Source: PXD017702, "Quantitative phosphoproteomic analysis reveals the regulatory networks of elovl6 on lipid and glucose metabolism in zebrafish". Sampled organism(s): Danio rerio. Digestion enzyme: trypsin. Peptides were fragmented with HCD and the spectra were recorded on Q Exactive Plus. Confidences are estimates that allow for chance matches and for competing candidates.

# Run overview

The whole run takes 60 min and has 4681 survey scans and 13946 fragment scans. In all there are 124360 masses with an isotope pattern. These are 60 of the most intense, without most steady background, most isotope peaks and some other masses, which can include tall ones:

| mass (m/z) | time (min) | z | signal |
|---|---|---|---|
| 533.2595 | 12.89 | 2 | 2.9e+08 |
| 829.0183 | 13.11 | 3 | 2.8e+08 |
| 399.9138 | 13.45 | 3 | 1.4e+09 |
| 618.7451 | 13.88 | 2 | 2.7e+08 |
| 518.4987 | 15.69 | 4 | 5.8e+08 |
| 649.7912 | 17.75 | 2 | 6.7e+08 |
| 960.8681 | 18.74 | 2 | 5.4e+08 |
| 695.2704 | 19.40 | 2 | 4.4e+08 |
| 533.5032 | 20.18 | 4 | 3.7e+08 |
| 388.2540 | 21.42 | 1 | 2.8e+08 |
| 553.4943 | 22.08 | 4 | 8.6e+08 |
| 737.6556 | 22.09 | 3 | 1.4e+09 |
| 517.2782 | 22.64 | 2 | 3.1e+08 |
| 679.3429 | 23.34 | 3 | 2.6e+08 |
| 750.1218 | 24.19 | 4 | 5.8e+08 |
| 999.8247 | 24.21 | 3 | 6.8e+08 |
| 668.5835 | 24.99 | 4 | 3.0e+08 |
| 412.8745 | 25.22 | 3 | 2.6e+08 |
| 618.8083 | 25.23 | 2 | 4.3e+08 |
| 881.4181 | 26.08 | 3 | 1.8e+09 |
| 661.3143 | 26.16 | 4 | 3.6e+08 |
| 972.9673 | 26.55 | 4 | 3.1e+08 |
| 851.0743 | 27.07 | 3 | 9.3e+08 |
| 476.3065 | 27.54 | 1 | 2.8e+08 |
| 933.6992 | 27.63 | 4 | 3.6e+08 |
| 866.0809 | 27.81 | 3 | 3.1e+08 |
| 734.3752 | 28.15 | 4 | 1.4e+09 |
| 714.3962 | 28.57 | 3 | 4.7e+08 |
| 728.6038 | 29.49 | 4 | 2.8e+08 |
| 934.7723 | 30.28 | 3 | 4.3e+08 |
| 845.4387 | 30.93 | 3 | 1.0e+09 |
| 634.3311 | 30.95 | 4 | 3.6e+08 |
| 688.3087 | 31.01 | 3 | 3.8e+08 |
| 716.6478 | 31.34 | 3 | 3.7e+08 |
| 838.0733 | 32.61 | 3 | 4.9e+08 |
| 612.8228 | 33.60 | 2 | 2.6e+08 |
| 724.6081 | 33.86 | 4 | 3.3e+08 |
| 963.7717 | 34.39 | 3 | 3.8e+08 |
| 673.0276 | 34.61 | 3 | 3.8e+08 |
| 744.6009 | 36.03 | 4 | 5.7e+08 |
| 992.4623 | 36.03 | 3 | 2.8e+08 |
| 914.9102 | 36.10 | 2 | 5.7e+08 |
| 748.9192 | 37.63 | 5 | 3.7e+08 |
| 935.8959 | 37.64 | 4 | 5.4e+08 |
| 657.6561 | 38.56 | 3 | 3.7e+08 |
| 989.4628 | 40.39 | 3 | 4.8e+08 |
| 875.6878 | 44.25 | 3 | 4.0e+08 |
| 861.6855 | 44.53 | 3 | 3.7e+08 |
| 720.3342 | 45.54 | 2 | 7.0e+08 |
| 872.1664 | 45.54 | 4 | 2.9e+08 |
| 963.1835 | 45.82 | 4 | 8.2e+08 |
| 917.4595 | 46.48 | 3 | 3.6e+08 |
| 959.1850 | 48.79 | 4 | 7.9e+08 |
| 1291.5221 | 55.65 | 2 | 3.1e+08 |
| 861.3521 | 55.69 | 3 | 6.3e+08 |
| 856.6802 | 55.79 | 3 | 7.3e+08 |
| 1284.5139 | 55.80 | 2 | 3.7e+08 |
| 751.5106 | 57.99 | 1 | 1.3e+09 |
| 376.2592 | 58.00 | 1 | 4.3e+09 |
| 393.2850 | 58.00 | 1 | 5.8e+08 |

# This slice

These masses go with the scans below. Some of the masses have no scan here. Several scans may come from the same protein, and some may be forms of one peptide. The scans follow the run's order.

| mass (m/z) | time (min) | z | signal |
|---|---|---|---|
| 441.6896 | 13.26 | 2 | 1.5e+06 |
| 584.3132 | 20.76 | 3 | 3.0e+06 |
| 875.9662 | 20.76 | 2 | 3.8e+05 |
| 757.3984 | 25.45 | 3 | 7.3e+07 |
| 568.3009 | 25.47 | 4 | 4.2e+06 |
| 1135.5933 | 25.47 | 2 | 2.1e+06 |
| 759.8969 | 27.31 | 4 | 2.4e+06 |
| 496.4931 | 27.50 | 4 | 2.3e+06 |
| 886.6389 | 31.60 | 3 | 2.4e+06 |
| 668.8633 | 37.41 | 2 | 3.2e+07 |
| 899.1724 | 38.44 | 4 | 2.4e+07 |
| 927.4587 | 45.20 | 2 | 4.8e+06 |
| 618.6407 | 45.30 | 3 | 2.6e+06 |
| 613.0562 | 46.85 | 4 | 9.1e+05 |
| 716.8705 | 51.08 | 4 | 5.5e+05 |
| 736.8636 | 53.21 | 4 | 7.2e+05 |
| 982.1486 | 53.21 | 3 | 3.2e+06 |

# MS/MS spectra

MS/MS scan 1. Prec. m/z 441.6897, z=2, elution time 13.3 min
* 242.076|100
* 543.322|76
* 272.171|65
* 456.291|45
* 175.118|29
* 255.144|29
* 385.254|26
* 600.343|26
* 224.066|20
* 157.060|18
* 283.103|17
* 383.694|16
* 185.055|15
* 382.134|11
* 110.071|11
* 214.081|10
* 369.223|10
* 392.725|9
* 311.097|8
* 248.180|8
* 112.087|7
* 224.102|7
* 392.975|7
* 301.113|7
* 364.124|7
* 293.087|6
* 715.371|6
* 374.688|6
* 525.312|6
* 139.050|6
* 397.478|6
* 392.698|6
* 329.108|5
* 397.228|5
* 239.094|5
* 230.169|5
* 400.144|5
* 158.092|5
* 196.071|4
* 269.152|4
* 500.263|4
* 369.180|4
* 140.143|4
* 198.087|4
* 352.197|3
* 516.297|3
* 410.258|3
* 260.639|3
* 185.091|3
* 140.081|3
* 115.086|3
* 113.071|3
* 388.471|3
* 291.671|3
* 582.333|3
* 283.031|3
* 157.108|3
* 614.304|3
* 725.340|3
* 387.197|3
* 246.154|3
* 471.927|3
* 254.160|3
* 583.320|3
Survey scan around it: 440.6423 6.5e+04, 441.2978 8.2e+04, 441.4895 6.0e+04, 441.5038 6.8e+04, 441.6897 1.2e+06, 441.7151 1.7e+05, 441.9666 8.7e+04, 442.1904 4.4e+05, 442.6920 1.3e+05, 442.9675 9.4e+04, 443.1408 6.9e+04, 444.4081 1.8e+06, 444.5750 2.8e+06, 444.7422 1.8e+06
Likeliest peptide: no peptide assigned

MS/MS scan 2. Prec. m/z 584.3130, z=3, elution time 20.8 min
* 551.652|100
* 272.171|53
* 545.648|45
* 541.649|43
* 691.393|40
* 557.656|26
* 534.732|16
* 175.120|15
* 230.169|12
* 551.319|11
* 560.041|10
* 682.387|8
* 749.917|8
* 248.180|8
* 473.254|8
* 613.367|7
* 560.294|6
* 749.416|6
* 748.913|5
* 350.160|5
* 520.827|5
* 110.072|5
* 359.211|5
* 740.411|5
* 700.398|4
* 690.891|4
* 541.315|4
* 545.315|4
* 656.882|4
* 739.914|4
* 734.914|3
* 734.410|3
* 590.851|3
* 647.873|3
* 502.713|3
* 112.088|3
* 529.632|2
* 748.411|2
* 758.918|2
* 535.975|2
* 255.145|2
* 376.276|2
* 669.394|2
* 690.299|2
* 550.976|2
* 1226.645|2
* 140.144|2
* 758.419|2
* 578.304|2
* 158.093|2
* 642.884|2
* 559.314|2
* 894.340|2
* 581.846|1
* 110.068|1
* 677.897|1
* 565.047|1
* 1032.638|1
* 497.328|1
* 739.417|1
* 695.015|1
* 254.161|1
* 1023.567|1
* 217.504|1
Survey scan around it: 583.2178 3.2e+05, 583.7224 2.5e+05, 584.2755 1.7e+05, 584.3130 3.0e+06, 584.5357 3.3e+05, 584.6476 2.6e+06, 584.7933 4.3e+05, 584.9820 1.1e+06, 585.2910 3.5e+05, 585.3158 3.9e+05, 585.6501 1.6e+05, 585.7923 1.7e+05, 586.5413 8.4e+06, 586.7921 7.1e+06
Likeliest peptide: [TMT6plex]-ENPIK[TMT6plex]QGSS[Phospho]PR (prob. 0.85); or another sequence or form (prob. 0.15)
What each peak is: 112.088 imm R-NH3 | 158.093 y1-NH3+ | 175.120 y1+ | 230.169 whole tag | 254.161 y2-H2O+ | 255.145 y2-NH3+ | 272.171 y2+ | 359.211 b1+ | 473.254 b2+ | 520.827 b5++ | 551.652 parent-H3PO4+++ | 578.304 parent-H2O+++ | 590.851 y9-H3PO4++ | 613.367 b7++ | 647.873 b8-H2O++ | 656.882 b8++ | 691.393 b9-H3PO4++ | 739.914 b10-H3PO4++ | 740.411 b10-H3PO4++ 13C

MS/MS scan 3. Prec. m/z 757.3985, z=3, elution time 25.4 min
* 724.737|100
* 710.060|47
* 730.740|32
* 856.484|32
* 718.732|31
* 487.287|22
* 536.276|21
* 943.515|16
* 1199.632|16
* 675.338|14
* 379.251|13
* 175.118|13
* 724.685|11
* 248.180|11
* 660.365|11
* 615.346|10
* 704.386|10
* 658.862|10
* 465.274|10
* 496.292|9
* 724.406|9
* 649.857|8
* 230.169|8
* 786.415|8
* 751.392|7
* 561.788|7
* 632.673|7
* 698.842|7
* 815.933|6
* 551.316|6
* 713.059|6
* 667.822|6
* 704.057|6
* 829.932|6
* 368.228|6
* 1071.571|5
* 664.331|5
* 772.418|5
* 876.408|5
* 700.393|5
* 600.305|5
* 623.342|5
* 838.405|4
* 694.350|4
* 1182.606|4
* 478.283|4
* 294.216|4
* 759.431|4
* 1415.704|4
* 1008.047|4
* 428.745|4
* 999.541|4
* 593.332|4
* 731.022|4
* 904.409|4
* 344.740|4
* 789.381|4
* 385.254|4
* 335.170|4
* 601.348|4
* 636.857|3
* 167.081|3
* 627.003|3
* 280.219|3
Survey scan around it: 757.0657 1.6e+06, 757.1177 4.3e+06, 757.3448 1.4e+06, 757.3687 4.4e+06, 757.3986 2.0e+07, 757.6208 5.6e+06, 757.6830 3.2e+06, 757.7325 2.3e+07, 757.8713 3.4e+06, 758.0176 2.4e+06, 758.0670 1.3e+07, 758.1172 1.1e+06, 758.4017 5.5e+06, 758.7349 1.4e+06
Likeliest peptide: [TMT6plex]-K[TMT6plex]TS[Phospho]TDQQSPVSTSPIR (prob. 0.98)
What each peak is: 175.118 y1+ | 230.169 whole tag | 294.216 b1++ | 344.740 b2++ | 368.228 y3-NH3+ | 379.251 b3-H3PO4++ | 385.254 y3+ | 428.745 y8++ | 487.287 b5-H3PO4++ | 536.276 b5++ | 551.316 b6-H3PO4++ | 600.305 b6++ | 615.346 b7-H3PO4++ | 658.862 b8-H3PO4++ | 660.365 y6+ | 664.331 b7++ | 698.842 b8-H2O++ | 724.737 parent-H3PO4+++ | 751.392 parent-H2O+++ | 759.431 y7+ | 856.484 y8+ | 943.515 y9+ | 999.541 b15-H3PO4++ | 1071.571 y10+ | 1182.606 y11-NH3+ | 1199.632 y11+ | 1415.704 y13+

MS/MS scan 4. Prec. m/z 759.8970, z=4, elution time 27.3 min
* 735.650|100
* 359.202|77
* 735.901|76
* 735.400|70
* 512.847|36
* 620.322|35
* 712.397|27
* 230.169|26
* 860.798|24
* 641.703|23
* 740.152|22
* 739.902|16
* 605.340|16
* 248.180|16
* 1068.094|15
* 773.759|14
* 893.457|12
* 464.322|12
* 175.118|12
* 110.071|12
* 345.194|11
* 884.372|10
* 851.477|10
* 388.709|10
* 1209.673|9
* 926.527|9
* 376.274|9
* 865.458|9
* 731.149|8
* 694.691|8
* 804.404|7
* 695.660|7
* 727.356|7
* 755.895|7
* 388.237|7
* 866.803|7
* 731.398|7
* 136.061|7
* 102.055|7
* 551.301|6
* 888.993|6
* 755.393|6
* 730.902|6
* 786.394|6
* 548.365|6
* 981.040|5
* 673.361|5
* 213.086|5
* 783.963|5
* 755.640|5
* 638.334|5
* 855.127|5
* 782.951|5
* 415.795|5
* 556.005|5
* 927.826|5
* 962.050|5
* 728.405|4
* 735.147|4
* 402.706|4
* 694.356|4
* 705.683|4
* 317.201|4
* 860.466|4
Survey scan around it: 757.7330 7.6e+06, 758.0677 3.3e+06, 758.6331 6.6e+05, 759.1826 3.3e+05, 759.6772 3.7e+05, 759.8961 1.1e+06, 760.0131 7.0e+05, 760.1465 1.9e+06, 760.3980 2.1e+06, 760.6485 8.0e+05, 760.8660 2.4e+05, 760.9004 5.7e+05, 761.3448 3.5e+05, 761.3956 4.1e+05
Likeliest peptide: [TMT6plex]-SAYSPS[Phospho]PDAGEVK[TMT6plex]PPPSK[TMT6plex]DPSR (prob. 0.50); or [TMT6plex]-SAYS[Phospho]PSPDAGEVK[TMT6plex]PPPSK[TMT6plex]DPSR (prob. 0.50)
What each peak is (first sequence): 102.055 imm E | 175.118 y1+ | 213.086 int PD | 230.169 whole tag | 317.201 b1+ | 359.202 y3+ | 388.237 b2+ | 551.301 b3+ | 556.005 y11+++ | 605.340 y9++ | 620.322 b4-H2O+ | 638.334 b4+ | 641.703 y14+++ | 712.397 y16+++ | 755.393 parent-H2O++++ | 755.640 parent-NH3++++ | 755.895 parent-NH3++++ 13C | 783.963 y10++ | 804.404 b6-H3PO4+ | 851.477 int PPPSK[TMT6plex]D | 865.458 b13-H3PO4++ | 884.372 b6-H2O+ | 893.457 b19+++ | 926.527 y13++ | 962.050 y14++ | 1068.094 y16++ | 1209.673 y9+

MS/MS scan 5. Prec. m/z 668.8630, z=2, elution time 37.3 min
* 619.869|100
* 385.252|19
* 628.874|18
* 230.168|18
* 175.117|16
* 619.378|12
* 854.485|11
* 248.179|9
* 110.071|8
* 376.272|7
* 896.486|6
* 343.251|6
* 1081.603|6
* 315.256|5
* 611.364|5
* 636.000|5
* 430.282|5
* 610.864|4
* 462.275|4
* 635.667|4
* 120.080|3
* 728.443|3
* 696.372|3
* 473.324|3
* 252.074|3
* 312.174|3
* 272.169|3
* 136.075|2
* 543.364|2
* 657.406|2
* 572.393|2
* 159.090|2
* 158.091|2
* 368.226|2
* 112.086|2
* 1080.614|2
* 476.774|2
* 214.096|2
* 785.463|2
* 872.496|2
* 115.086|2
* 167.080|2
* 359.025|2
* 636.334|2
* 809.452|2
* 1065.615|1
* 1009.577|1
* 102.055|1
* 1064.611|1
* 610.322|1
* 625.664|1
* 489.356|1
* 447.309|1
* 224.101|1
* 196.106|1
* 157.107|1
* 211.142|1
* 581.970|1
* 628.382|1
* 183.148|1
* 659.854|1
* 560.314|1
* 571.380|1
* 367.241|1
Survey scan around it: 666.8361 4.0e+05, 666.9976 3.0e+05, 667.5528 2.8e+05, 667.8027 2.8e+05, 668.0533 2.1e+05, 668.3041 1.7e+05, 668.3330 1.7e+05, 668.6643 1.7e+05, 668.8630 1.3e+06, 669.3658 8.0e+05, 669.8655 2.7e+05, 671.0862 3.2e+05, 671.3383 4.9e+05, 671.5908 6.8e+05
Likeliest peptide: [TMT6plex]-LSLGGAGS[Phospho]PLR (prob. 0.95)
What each peak is: 112.086 imm R-NH3 | 157.107 y1-H2O+ | 158.091 y1-NH3+ | 175.117 y1+ | 183.148 int PL-CO | 211.142 int PL | 230.168 whole tag | 315.256 a1+ | 343.251 b1+ | 367.241 y3-H2O+ | 368.226 y3-NH3+ | 385.252 y3+ | 430.282 b2+ | 543.364 b3+ | 619.869 parent-H3PO4++ | 657.406 b5+ | 659.854 parent-H2O++ | 696.372 y8-H3PO4+ | 728.443 b6+ | 785.463 b7+ | 809.452 y9-H3PO4+ | 854.485 b8-H3PO4+ | 896.486 y10-H3PO4+ | 1064.611 b10-H3PO4+ | 1065.615 b10-H3PO4+ 13C

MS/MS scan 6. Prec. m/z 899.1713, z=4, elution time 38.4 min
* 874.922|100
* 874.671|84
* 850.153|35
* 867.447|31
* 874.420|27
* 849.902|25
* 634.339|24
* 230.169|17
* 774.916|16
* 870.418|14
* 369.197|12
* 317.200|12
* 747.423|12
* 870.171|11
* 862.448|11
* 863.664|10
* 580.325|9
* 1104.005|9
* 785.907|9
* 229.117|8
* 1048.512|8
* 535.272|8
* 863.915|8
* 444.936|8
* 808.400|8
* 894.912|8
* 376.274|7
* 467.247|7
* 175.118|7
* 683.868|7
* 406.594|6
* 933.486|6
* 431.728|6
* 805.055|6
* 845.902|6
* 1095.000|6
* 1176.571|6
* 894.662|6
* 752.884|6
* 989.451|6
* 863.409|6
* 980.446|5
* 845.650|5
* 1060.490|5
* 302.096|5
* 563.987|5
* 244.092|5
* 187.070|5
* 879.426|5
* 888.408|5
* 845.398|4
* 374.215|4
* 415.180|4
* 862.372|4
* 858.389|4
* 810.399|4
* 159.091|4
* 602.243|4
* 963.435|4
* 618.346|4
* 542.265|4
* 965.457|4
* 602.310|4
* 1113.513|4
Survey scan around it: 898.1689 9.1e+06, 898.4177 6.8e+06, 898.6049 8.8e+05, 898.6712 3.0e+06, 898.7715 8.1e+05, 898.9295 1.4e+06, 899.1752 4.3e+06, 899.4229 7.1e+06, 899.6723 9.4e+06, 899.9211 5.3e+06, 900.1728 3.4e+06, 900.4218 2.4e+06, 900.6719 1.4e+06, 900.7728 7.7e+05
Likeliest peptide: [TMT6plex]-SSMVLDADQLSAASS[Phospho]SDDLK[TMT6plex]GDYSQDGHR (prob. 0.35); or [TMT6plex]-SSMVLDADQLSAAS[Phospho]SSDDLK[TMT6plex]GDYSQDGHR (prob. 0.30); or [TMT6plex]-SSMVLDADQLSAASSS[Phospho]DDLK[TMT6plex]GDYSQDGHR (prob. 0.30)
What each peak is (first sequence): 175.118 y1+ | 230.169 whole tag | 302.096 int DAD | 317.200 b1+ | 369.197 y3+ | 415.180 int LDAD | 535.272 b3+ | 634.339 b4+ | 747.423 b5+ | 752.884 y11++ | 810.399 y12++ | 862.372 y7+ | 862.448 b6+ | 874.671 parent-H3PO4++++ | 874.922 parent-H3PO4++++ 13C | 894.662 parent-H2O++++ | 894.912 parent-NH3++++ | 933.486 b7+ | 989.451 y16-H3PO4++ | 1048.512 b8+ | 1060.490 y18-H3PO4++ | 1104.005 y19-H3PO4++ | 1176.571 b9+

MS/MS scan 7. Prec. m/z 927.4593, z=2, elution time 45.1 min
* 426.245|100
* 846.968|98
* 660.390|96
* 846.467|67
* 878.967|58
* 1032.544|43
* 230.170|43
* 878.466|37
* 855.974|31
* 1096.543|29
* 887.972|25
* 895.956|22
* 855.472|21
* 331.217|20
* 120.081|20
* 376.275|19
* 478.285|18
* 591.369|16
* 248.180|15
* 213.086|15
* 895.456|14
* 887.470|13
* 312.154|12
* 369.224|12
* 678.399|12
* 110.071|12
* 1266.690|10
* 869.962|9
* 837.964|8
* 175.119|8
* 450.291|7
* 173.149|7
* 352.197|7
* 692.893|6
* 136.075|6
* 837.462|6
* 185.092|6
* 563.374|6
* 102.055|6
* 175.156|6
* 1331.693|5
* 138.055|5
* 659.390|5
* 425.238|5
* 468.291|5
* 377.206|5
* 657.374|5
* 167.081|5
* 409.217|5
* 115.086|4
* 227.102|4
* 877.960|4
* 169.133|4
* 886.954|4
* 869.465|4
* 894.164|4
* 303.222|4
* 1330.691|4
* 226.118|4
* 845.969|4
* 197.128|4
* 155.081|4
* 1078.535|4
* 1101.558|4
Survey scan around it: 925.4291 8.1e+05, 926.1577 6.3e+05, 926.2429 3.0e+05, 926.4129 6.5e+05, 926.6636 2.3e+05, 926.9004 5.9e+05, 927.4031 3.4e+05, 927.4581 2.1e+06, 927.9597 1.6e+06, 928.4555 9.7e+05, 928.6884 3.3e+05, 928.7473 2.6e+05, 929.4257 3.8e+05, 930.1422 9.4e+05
Likeliest peptide: [TMT6plex]-TFLS[Phospho]PPTLM[Oxidation]DGPPR (prob. 0.95)
What each peak is: 120.081 imm F | 175.119 y1+ | 230.170 whole tag | 303.222 a1+ | 331.217 b1+ | 352.197 y3-NH3+ | 369.224 y3+ | 409.217 y4-NH3+ | 426.245 y4+ | 450.291 a2+ | 478.285 b2+ | 563.374 a3+ | 591.369 b3+ | 660.390 b4-H3PO4+ | 878.466 parent-H3PO4++ | 878.967 parent-H3PO4++ 13C | 895.456 parent-CH4SO++ | 895.956 parent-CH4SO++ 13C | 1032.544 y10-CH4SO+ | 1078.535 y10-H2O+ | 1096.543 y10+ | 1330.691 b10-H3PO4+ | 1331.693 b10-H3PO4+ 13C

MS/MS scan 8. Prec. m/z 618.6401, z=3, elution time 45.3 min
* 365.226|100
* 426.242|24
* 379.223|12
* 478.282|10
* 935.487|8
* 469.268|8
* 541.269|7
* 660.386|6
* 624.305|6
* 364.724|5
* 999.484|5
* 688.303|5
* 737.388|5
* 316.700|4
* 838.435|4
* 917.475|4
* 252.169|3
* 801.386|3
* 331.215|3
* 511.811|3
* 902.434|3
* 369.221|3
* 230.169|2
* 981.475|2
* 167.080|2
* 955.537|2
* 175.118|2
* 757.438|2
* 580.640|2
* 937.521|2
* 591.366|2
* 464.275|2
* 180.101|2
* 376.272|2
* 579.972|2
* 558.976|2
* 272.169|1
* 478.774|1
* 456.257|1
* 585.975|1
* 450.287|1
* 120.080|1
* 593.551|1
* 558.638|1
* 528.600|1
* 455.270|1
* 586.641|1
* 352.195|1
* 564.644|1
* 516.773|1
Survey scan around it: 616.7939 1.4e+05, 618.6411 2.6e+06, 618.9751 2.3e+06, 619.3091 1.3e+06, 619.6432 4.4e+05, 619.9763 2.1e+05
The same neutral mass as scan 7, in a different charge state and at about the same time. The peaks in common include that scan's b1+, b2+, b3+, y1+, y3+ and y4+.
Likeliest peptide: [TMT6plex]-TFLS[Phospho]PPTLM[Oxidation]DGPPR (prob. 0.99)
What each peak is: 120.080 imm F | 175.118 y1+ | 230.169 whole tag | 272.169 y2+ | 331.215 b1+ | 352.195 y3-NH3+ | 369.221 y3+ | 426.242 y4+ | 450.287 a2+ | 478.282 b2+ | 541.269 y5+ | 585.975 parent-H3PO4+++ | 591.366 b3+ | 624.305 y6-CH4SO+ | 660.386 b4-H3PO4+ | 688.303 y6+ | 737.388 y7-CH4SO+ | 757.438 b5-H3PO4+ | 801.386 y7+ | 838.435 y8-CH4SO+ | 902.434 y8+ | 935.487 y9-CH4SO+ | 955.537 b7-H3PO4+ | 981.475 y9-H2O+ | 999.484 y9+

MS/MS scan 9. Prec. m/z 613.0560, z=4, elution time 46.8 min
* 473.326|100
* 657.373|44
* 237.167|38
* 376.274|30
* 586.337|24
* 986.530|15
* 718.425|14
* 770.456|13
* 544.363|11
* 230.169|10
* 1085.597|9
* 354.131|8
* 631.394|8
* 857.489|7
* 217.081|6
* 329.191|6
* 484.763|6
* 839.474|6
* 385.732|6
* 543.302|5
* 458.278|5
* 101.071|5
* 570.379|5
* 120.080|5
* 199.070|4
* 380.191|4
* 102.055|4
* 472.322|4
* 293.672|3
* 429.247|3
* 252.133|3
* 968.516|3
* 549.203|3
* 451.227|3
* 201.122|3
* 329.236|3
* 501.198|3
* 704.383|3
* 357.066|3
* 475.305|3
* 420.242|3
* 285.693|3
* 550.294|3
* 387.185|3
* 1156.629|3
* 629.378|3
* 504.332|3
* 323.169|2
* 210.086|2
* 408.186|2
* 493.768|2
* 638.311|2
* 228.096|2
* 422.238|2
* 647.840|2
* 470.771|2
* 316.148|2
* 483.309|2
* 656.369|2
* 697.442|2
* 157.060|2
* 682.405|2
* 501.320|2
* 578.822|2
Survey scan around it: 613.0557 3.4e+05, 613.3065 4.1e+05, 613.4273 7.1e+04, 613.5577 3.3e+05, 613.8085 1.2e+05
Likeliest peptide: [TMT6plex]-VEQALSEVAS[Phospho]S[Phospho]LQSSAPK[TMT6plex] (prob. 0.95)
What each peak is: 101.071 imm Q | 102.055 imm E | 199.070 int SE-H2O | 201.122 int LS | 217.081 int SE | 230.169 whole tag | 237.167 y2++ | 316.148 int SEV | 329.236 b1+ | 376.274 y1+ | 387.185 int SEVA | 458.278 b2+ | 473.326 y2+ | 544.363 y3+ | 586.337 b3+ | 629.378 a4+ | 631.394 y4+ | 657.373 b4+ | 718.425 y5+ | 770.456 b5+ | 839.474 b6-H2O+ | 857.489 b6+ | 968.516 b7-H2O+ | 986.530 b7+ | 1085.597 b8+ | 1156.629 b9+

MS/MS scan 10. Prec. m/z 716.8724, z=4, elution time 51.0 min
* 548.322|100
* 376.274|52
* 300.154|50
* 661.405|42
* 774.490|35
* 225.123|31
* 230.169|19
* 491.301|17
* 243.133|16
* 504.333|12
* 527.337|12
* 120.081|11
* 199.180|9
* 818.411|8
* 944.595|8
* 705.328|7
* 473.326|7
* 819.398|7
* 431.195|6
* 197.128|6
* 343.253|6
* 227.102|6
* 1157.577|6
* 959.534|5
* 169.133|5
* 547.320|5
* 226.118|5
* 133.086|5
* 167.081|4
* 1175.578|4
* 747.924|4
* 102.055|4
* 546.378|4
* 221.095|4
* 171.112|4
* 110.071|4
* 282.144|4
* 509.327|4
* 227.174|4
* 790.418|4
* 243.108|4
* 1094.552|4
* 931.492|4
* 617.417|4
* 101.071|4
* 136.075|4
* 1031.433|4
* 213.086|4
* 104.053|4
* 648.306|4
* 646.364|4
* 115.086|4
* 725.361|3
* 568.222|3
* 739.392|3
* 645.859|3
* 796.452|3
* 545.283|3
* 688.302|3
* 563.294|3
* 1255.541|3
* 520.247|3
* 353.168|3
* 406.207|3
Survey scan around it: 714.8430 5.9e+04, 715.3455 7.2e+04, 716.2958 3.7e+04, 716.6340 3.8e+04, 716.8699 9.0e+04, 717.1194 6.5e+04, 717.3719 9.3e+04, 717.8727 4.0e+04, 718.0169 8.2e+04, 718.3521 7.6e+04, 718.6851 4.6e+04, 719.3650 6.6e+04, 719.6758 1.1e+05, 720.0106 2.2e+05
Likeliest peptide: [Acetyl]-SLGMLS[Phospho]PHLNTPPPNNQGILIGDK[TMT6plex] (prob. 0.70); or [Acetyl]-SLGMLSPHLNT[Phospho]PPPNNQGILIGDK[TMT6plex] (prob. 0.20)
What each peak is (first sequence): 101.071 imm Q | 102.055 a1+ | 104.053 imm M | 110.071 imm H | 171.112 int LG | 199.180 int IL-CO | 225.123 b2-H2O+ | 227.174 int IL | 230.169 whole tag | 243.108 int NQ | 243.133 b2+ | 282.144 b3-H2O+ | 300.154 b3+ | 376.274 y1+ | 406.207 int PPPN | 431.195 b4+ | 491.301 y2+ | 520.247 int PPPNN | 548.322 y3+ | 563.294 int PHLNT | 648.306 int PPPNNQ | 661.405 y4+ | 747.924 y12++ | 774.490 y5+ | 796.452 y13++ | 944.595 y7+ | 1175.578 b11-H3PO4+ | 1255.541 b11-H2O+

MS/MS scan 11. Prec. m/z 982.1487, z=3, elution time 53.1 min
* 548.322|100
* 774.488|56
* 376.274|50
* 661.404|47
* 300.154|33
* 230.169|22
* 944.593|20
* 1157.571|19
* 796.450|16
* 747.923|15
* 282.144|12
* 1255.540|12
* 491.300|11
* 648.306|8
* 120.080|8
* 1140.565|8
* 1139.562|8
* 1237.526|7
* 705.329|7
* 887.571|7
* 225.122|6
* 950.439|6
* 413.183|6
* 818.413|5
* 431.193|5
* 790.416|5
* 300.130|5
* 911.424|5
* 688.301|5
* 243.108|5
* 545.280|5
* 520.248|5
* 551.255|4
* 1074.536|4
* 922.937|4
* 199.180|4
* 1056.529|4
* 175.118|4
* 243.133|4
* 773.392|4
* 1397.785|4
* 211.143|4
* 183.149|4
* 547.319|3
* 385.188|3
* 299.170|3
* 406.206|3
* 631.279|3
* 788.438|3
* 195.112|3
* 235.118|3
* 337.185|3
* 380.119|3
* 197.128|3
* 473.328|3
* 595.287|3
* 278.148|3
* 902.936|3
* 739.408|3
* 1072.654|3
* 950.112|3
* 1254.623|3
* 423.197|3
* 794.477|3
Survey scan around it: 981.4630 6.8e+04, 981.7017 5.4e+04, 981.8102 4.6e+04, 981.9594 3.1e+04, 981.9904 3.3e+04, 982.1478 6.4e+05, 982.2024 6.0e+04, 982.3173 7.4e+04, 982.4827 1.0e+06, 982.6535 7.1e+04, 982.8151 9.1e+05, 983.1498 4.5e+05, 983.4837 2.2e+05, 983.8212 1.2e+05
Likeliest peptide: [Acetyl]-SLGMLS[Phospho]PHLNT[Phospho]PPPNNQGILIGDK[TMT6plex] (prob. 0.98)
What each peak is: 195.112 int PP | 225.122 b2-H2O+ | 230.169 whole tag | 235.118 int PH | 243.108 int NQ | 243.133 b2+ | 282.144 b3-H2O+ | 299.170 int QGI | 300.130 int NQG | 300.154 b3+ | 376.274 y1+ | 406.206 int PPPN | 413.183 b4-H2O+ | 423.197 int PPNN | 431.193 b4+ | 491.300 y2+ | 520.248 int PPPNN | 548.322 y3+ | 551.255 int PPNNQ | 648.306 int PPPNNQ | 661.404 y4+ | 739.408 y12-NH3++ | 747.923 y12++ | 774.488 y5+ | 796.450 y13++ | 887.571 y6+ | 944.593 y7+ | 1072.654 y8+ | 1074.536 b10-H3PO4+ | 1255.540 b11-H3PO4+ | 1397.785 y11+

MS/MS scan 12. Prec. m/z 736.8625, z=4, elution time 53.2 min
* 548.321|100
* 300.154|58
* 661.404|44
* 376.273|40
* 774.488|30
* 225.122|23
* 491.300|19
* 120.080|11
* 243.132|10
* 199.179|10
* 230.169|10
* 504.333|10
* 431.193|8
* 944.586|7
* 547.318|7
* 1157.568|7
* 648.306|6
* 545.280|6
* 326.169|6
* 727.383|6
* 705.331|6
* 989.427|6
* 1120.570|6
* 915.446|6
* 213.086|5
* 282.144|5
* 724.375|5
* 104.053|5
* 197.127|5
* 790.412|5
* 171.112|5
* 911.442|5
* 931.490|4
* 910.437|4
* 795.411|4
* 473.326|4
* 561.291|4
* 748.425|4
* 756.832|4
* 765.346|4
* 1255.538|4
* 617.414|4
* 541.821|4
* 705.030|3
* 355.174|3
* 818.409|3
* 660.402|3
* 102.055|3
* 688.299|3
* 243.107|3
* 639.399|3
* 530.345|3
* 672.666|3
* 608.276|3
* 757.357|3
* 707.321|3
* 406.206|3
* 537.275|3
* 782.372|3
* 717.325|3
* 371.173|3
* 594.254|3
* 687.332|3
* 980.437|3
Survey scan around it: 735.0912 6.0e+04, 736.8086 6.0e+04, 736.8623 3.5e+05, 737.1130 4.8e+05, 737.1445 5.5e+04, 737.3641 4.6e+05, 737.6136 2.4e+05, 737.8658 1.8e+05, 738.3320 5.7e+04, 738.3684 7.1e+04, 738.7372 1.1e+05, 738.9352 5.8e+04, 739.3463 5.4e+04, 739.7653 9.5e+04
The same neutral mass as scan 11, in a different charge state and at about the same time. The peaks in common include scan 11's b3+, b4+, y1+, y2+, y3+, y4+, y5+ and y7+.
Likeliest peptide: [Acetyl]-SLGMLS[Phospho]PHLNT[Phospho]PPPNNQGILIGDK[TMT6plex] (prob. 0.90)
What each peak is: 102.055 a1+ | 104.053 imm M | 171.112 int LG | 225.122 b2-H2O+ | 230.169 whole tag | 243.107 int NQ | 243.132 b2+ | 282.144 b3-H2O+ | 300.154 b3+ | 376.273 y1+ | 406.206 int PPPN | 431.193 b4+ | 491.300 y2+ | 548.321 y3+ | 608.276 int PPNNQG | 648.306 int PPPNNQ | 661.404 y4+ | 774.488 y5+ | 944.586 y7+ | 980.437 b18-H3PO4++ | 1255.538 b11-H3PO4+

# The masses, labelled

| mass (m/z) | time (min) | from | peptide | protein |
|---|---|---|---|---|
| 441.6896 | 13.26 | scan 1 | unknown | - |
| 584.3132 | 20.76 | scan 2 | [TMT6plex]-ENPIK[TMT6plex]QGSS[Phospho]PR | ttc7b |
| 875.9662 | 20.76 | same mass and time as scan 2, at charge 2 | [TMT6plex]-ENPIK[TMT6plex]QGSS[Phospho]PR | ttc7b |
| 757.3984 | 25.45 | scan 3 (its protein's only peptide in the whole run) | [TMT6plex]-K[TMT6plex]TS[Phospho]TDQQSPVSTSPIR | gas7b (rests on one peptide) |
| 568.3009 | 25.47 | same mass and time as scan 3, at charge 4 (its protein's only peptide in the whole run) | [TMT6plex]-K[TMT6plex]TS[Phospho]TDQQSPVSTSPIR | gas7b (rests on one peptide) |
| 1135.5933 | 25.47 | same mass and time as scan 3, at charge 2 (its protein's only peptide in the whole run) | [TMT6plex]-K[TMT6plex]TS[Phospho]TDQQSPVSTSPIR | gas7b (rests on one peptide) |
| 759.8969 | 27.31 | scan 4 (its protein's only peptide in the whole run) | [TMT6plex]-SAYSPS[Phospho]PDAGEVK[TMT6plex]PPPSK[TMT6plex]DPSR (site uncertain) | scml4 (rests on one peptide) |
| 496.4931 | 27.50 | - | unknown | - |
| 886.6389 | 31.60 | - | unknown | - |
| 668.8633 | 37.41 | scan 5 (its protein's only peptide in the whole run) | [TMT6plex]-LSLGGAGS[Phospho]PLR | ubtfl (rests on one peptide) |
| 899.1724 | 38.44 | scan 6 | [TMT6plex]-SSMVLDADQLSAASS[Phospho]SDDLK[TMT6plex]GDYSQDGHR (site uncertain) | myo18ab |
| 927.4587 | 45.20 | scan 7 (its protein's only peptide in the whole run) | [TMT6plex]-TFLS[Phospho]PPTLM[Oxidation]DGPPR | mia2 (rests on one peptide) |
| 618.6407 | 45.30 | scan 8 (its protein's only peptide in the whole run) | [TMT6plex]-TFLS[Phospho]PPTLM[Oxidation]DGPPR | mia2 (rests on one peptide) |
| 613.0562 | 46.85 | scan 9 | [TMT6plex]-VEQALSEVAS[Phospho]S[Phospho]LQSSAPK[TMT6plex] | ttc7b |
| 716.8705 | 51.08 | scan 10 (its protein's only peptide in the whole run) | [Acetyl]-SLGMLS[Phospho]PHLNTPPPNNQGILIGDK[TMT6plex] (site uncertain) | ccnl1 (rests on one peptide) |
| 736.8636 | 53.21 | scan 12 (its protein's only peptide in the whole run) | [Acetyl]-SLGMLS[Phospho]PHLNT[Phospho]PPPNNQGILIGDK[TMT6plex] | ccnl1 (rests on one peptide) |
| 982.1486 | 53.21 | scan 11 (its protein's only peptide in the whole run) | [Acetyl]-SLGMLS[Phospho]PHLNT[Phospho]PPPNNQGILIGDK[TMT6plex] | ccnl1 (rests on one peptide) |

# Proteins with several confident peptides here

- Scans 2 and 9: 2 peptides of Tetratricopeptide repeat protein 7B (ttc7b, A0A8M3AJW5). These scans cover residues 59-69 and 741-758 of its 916 residues.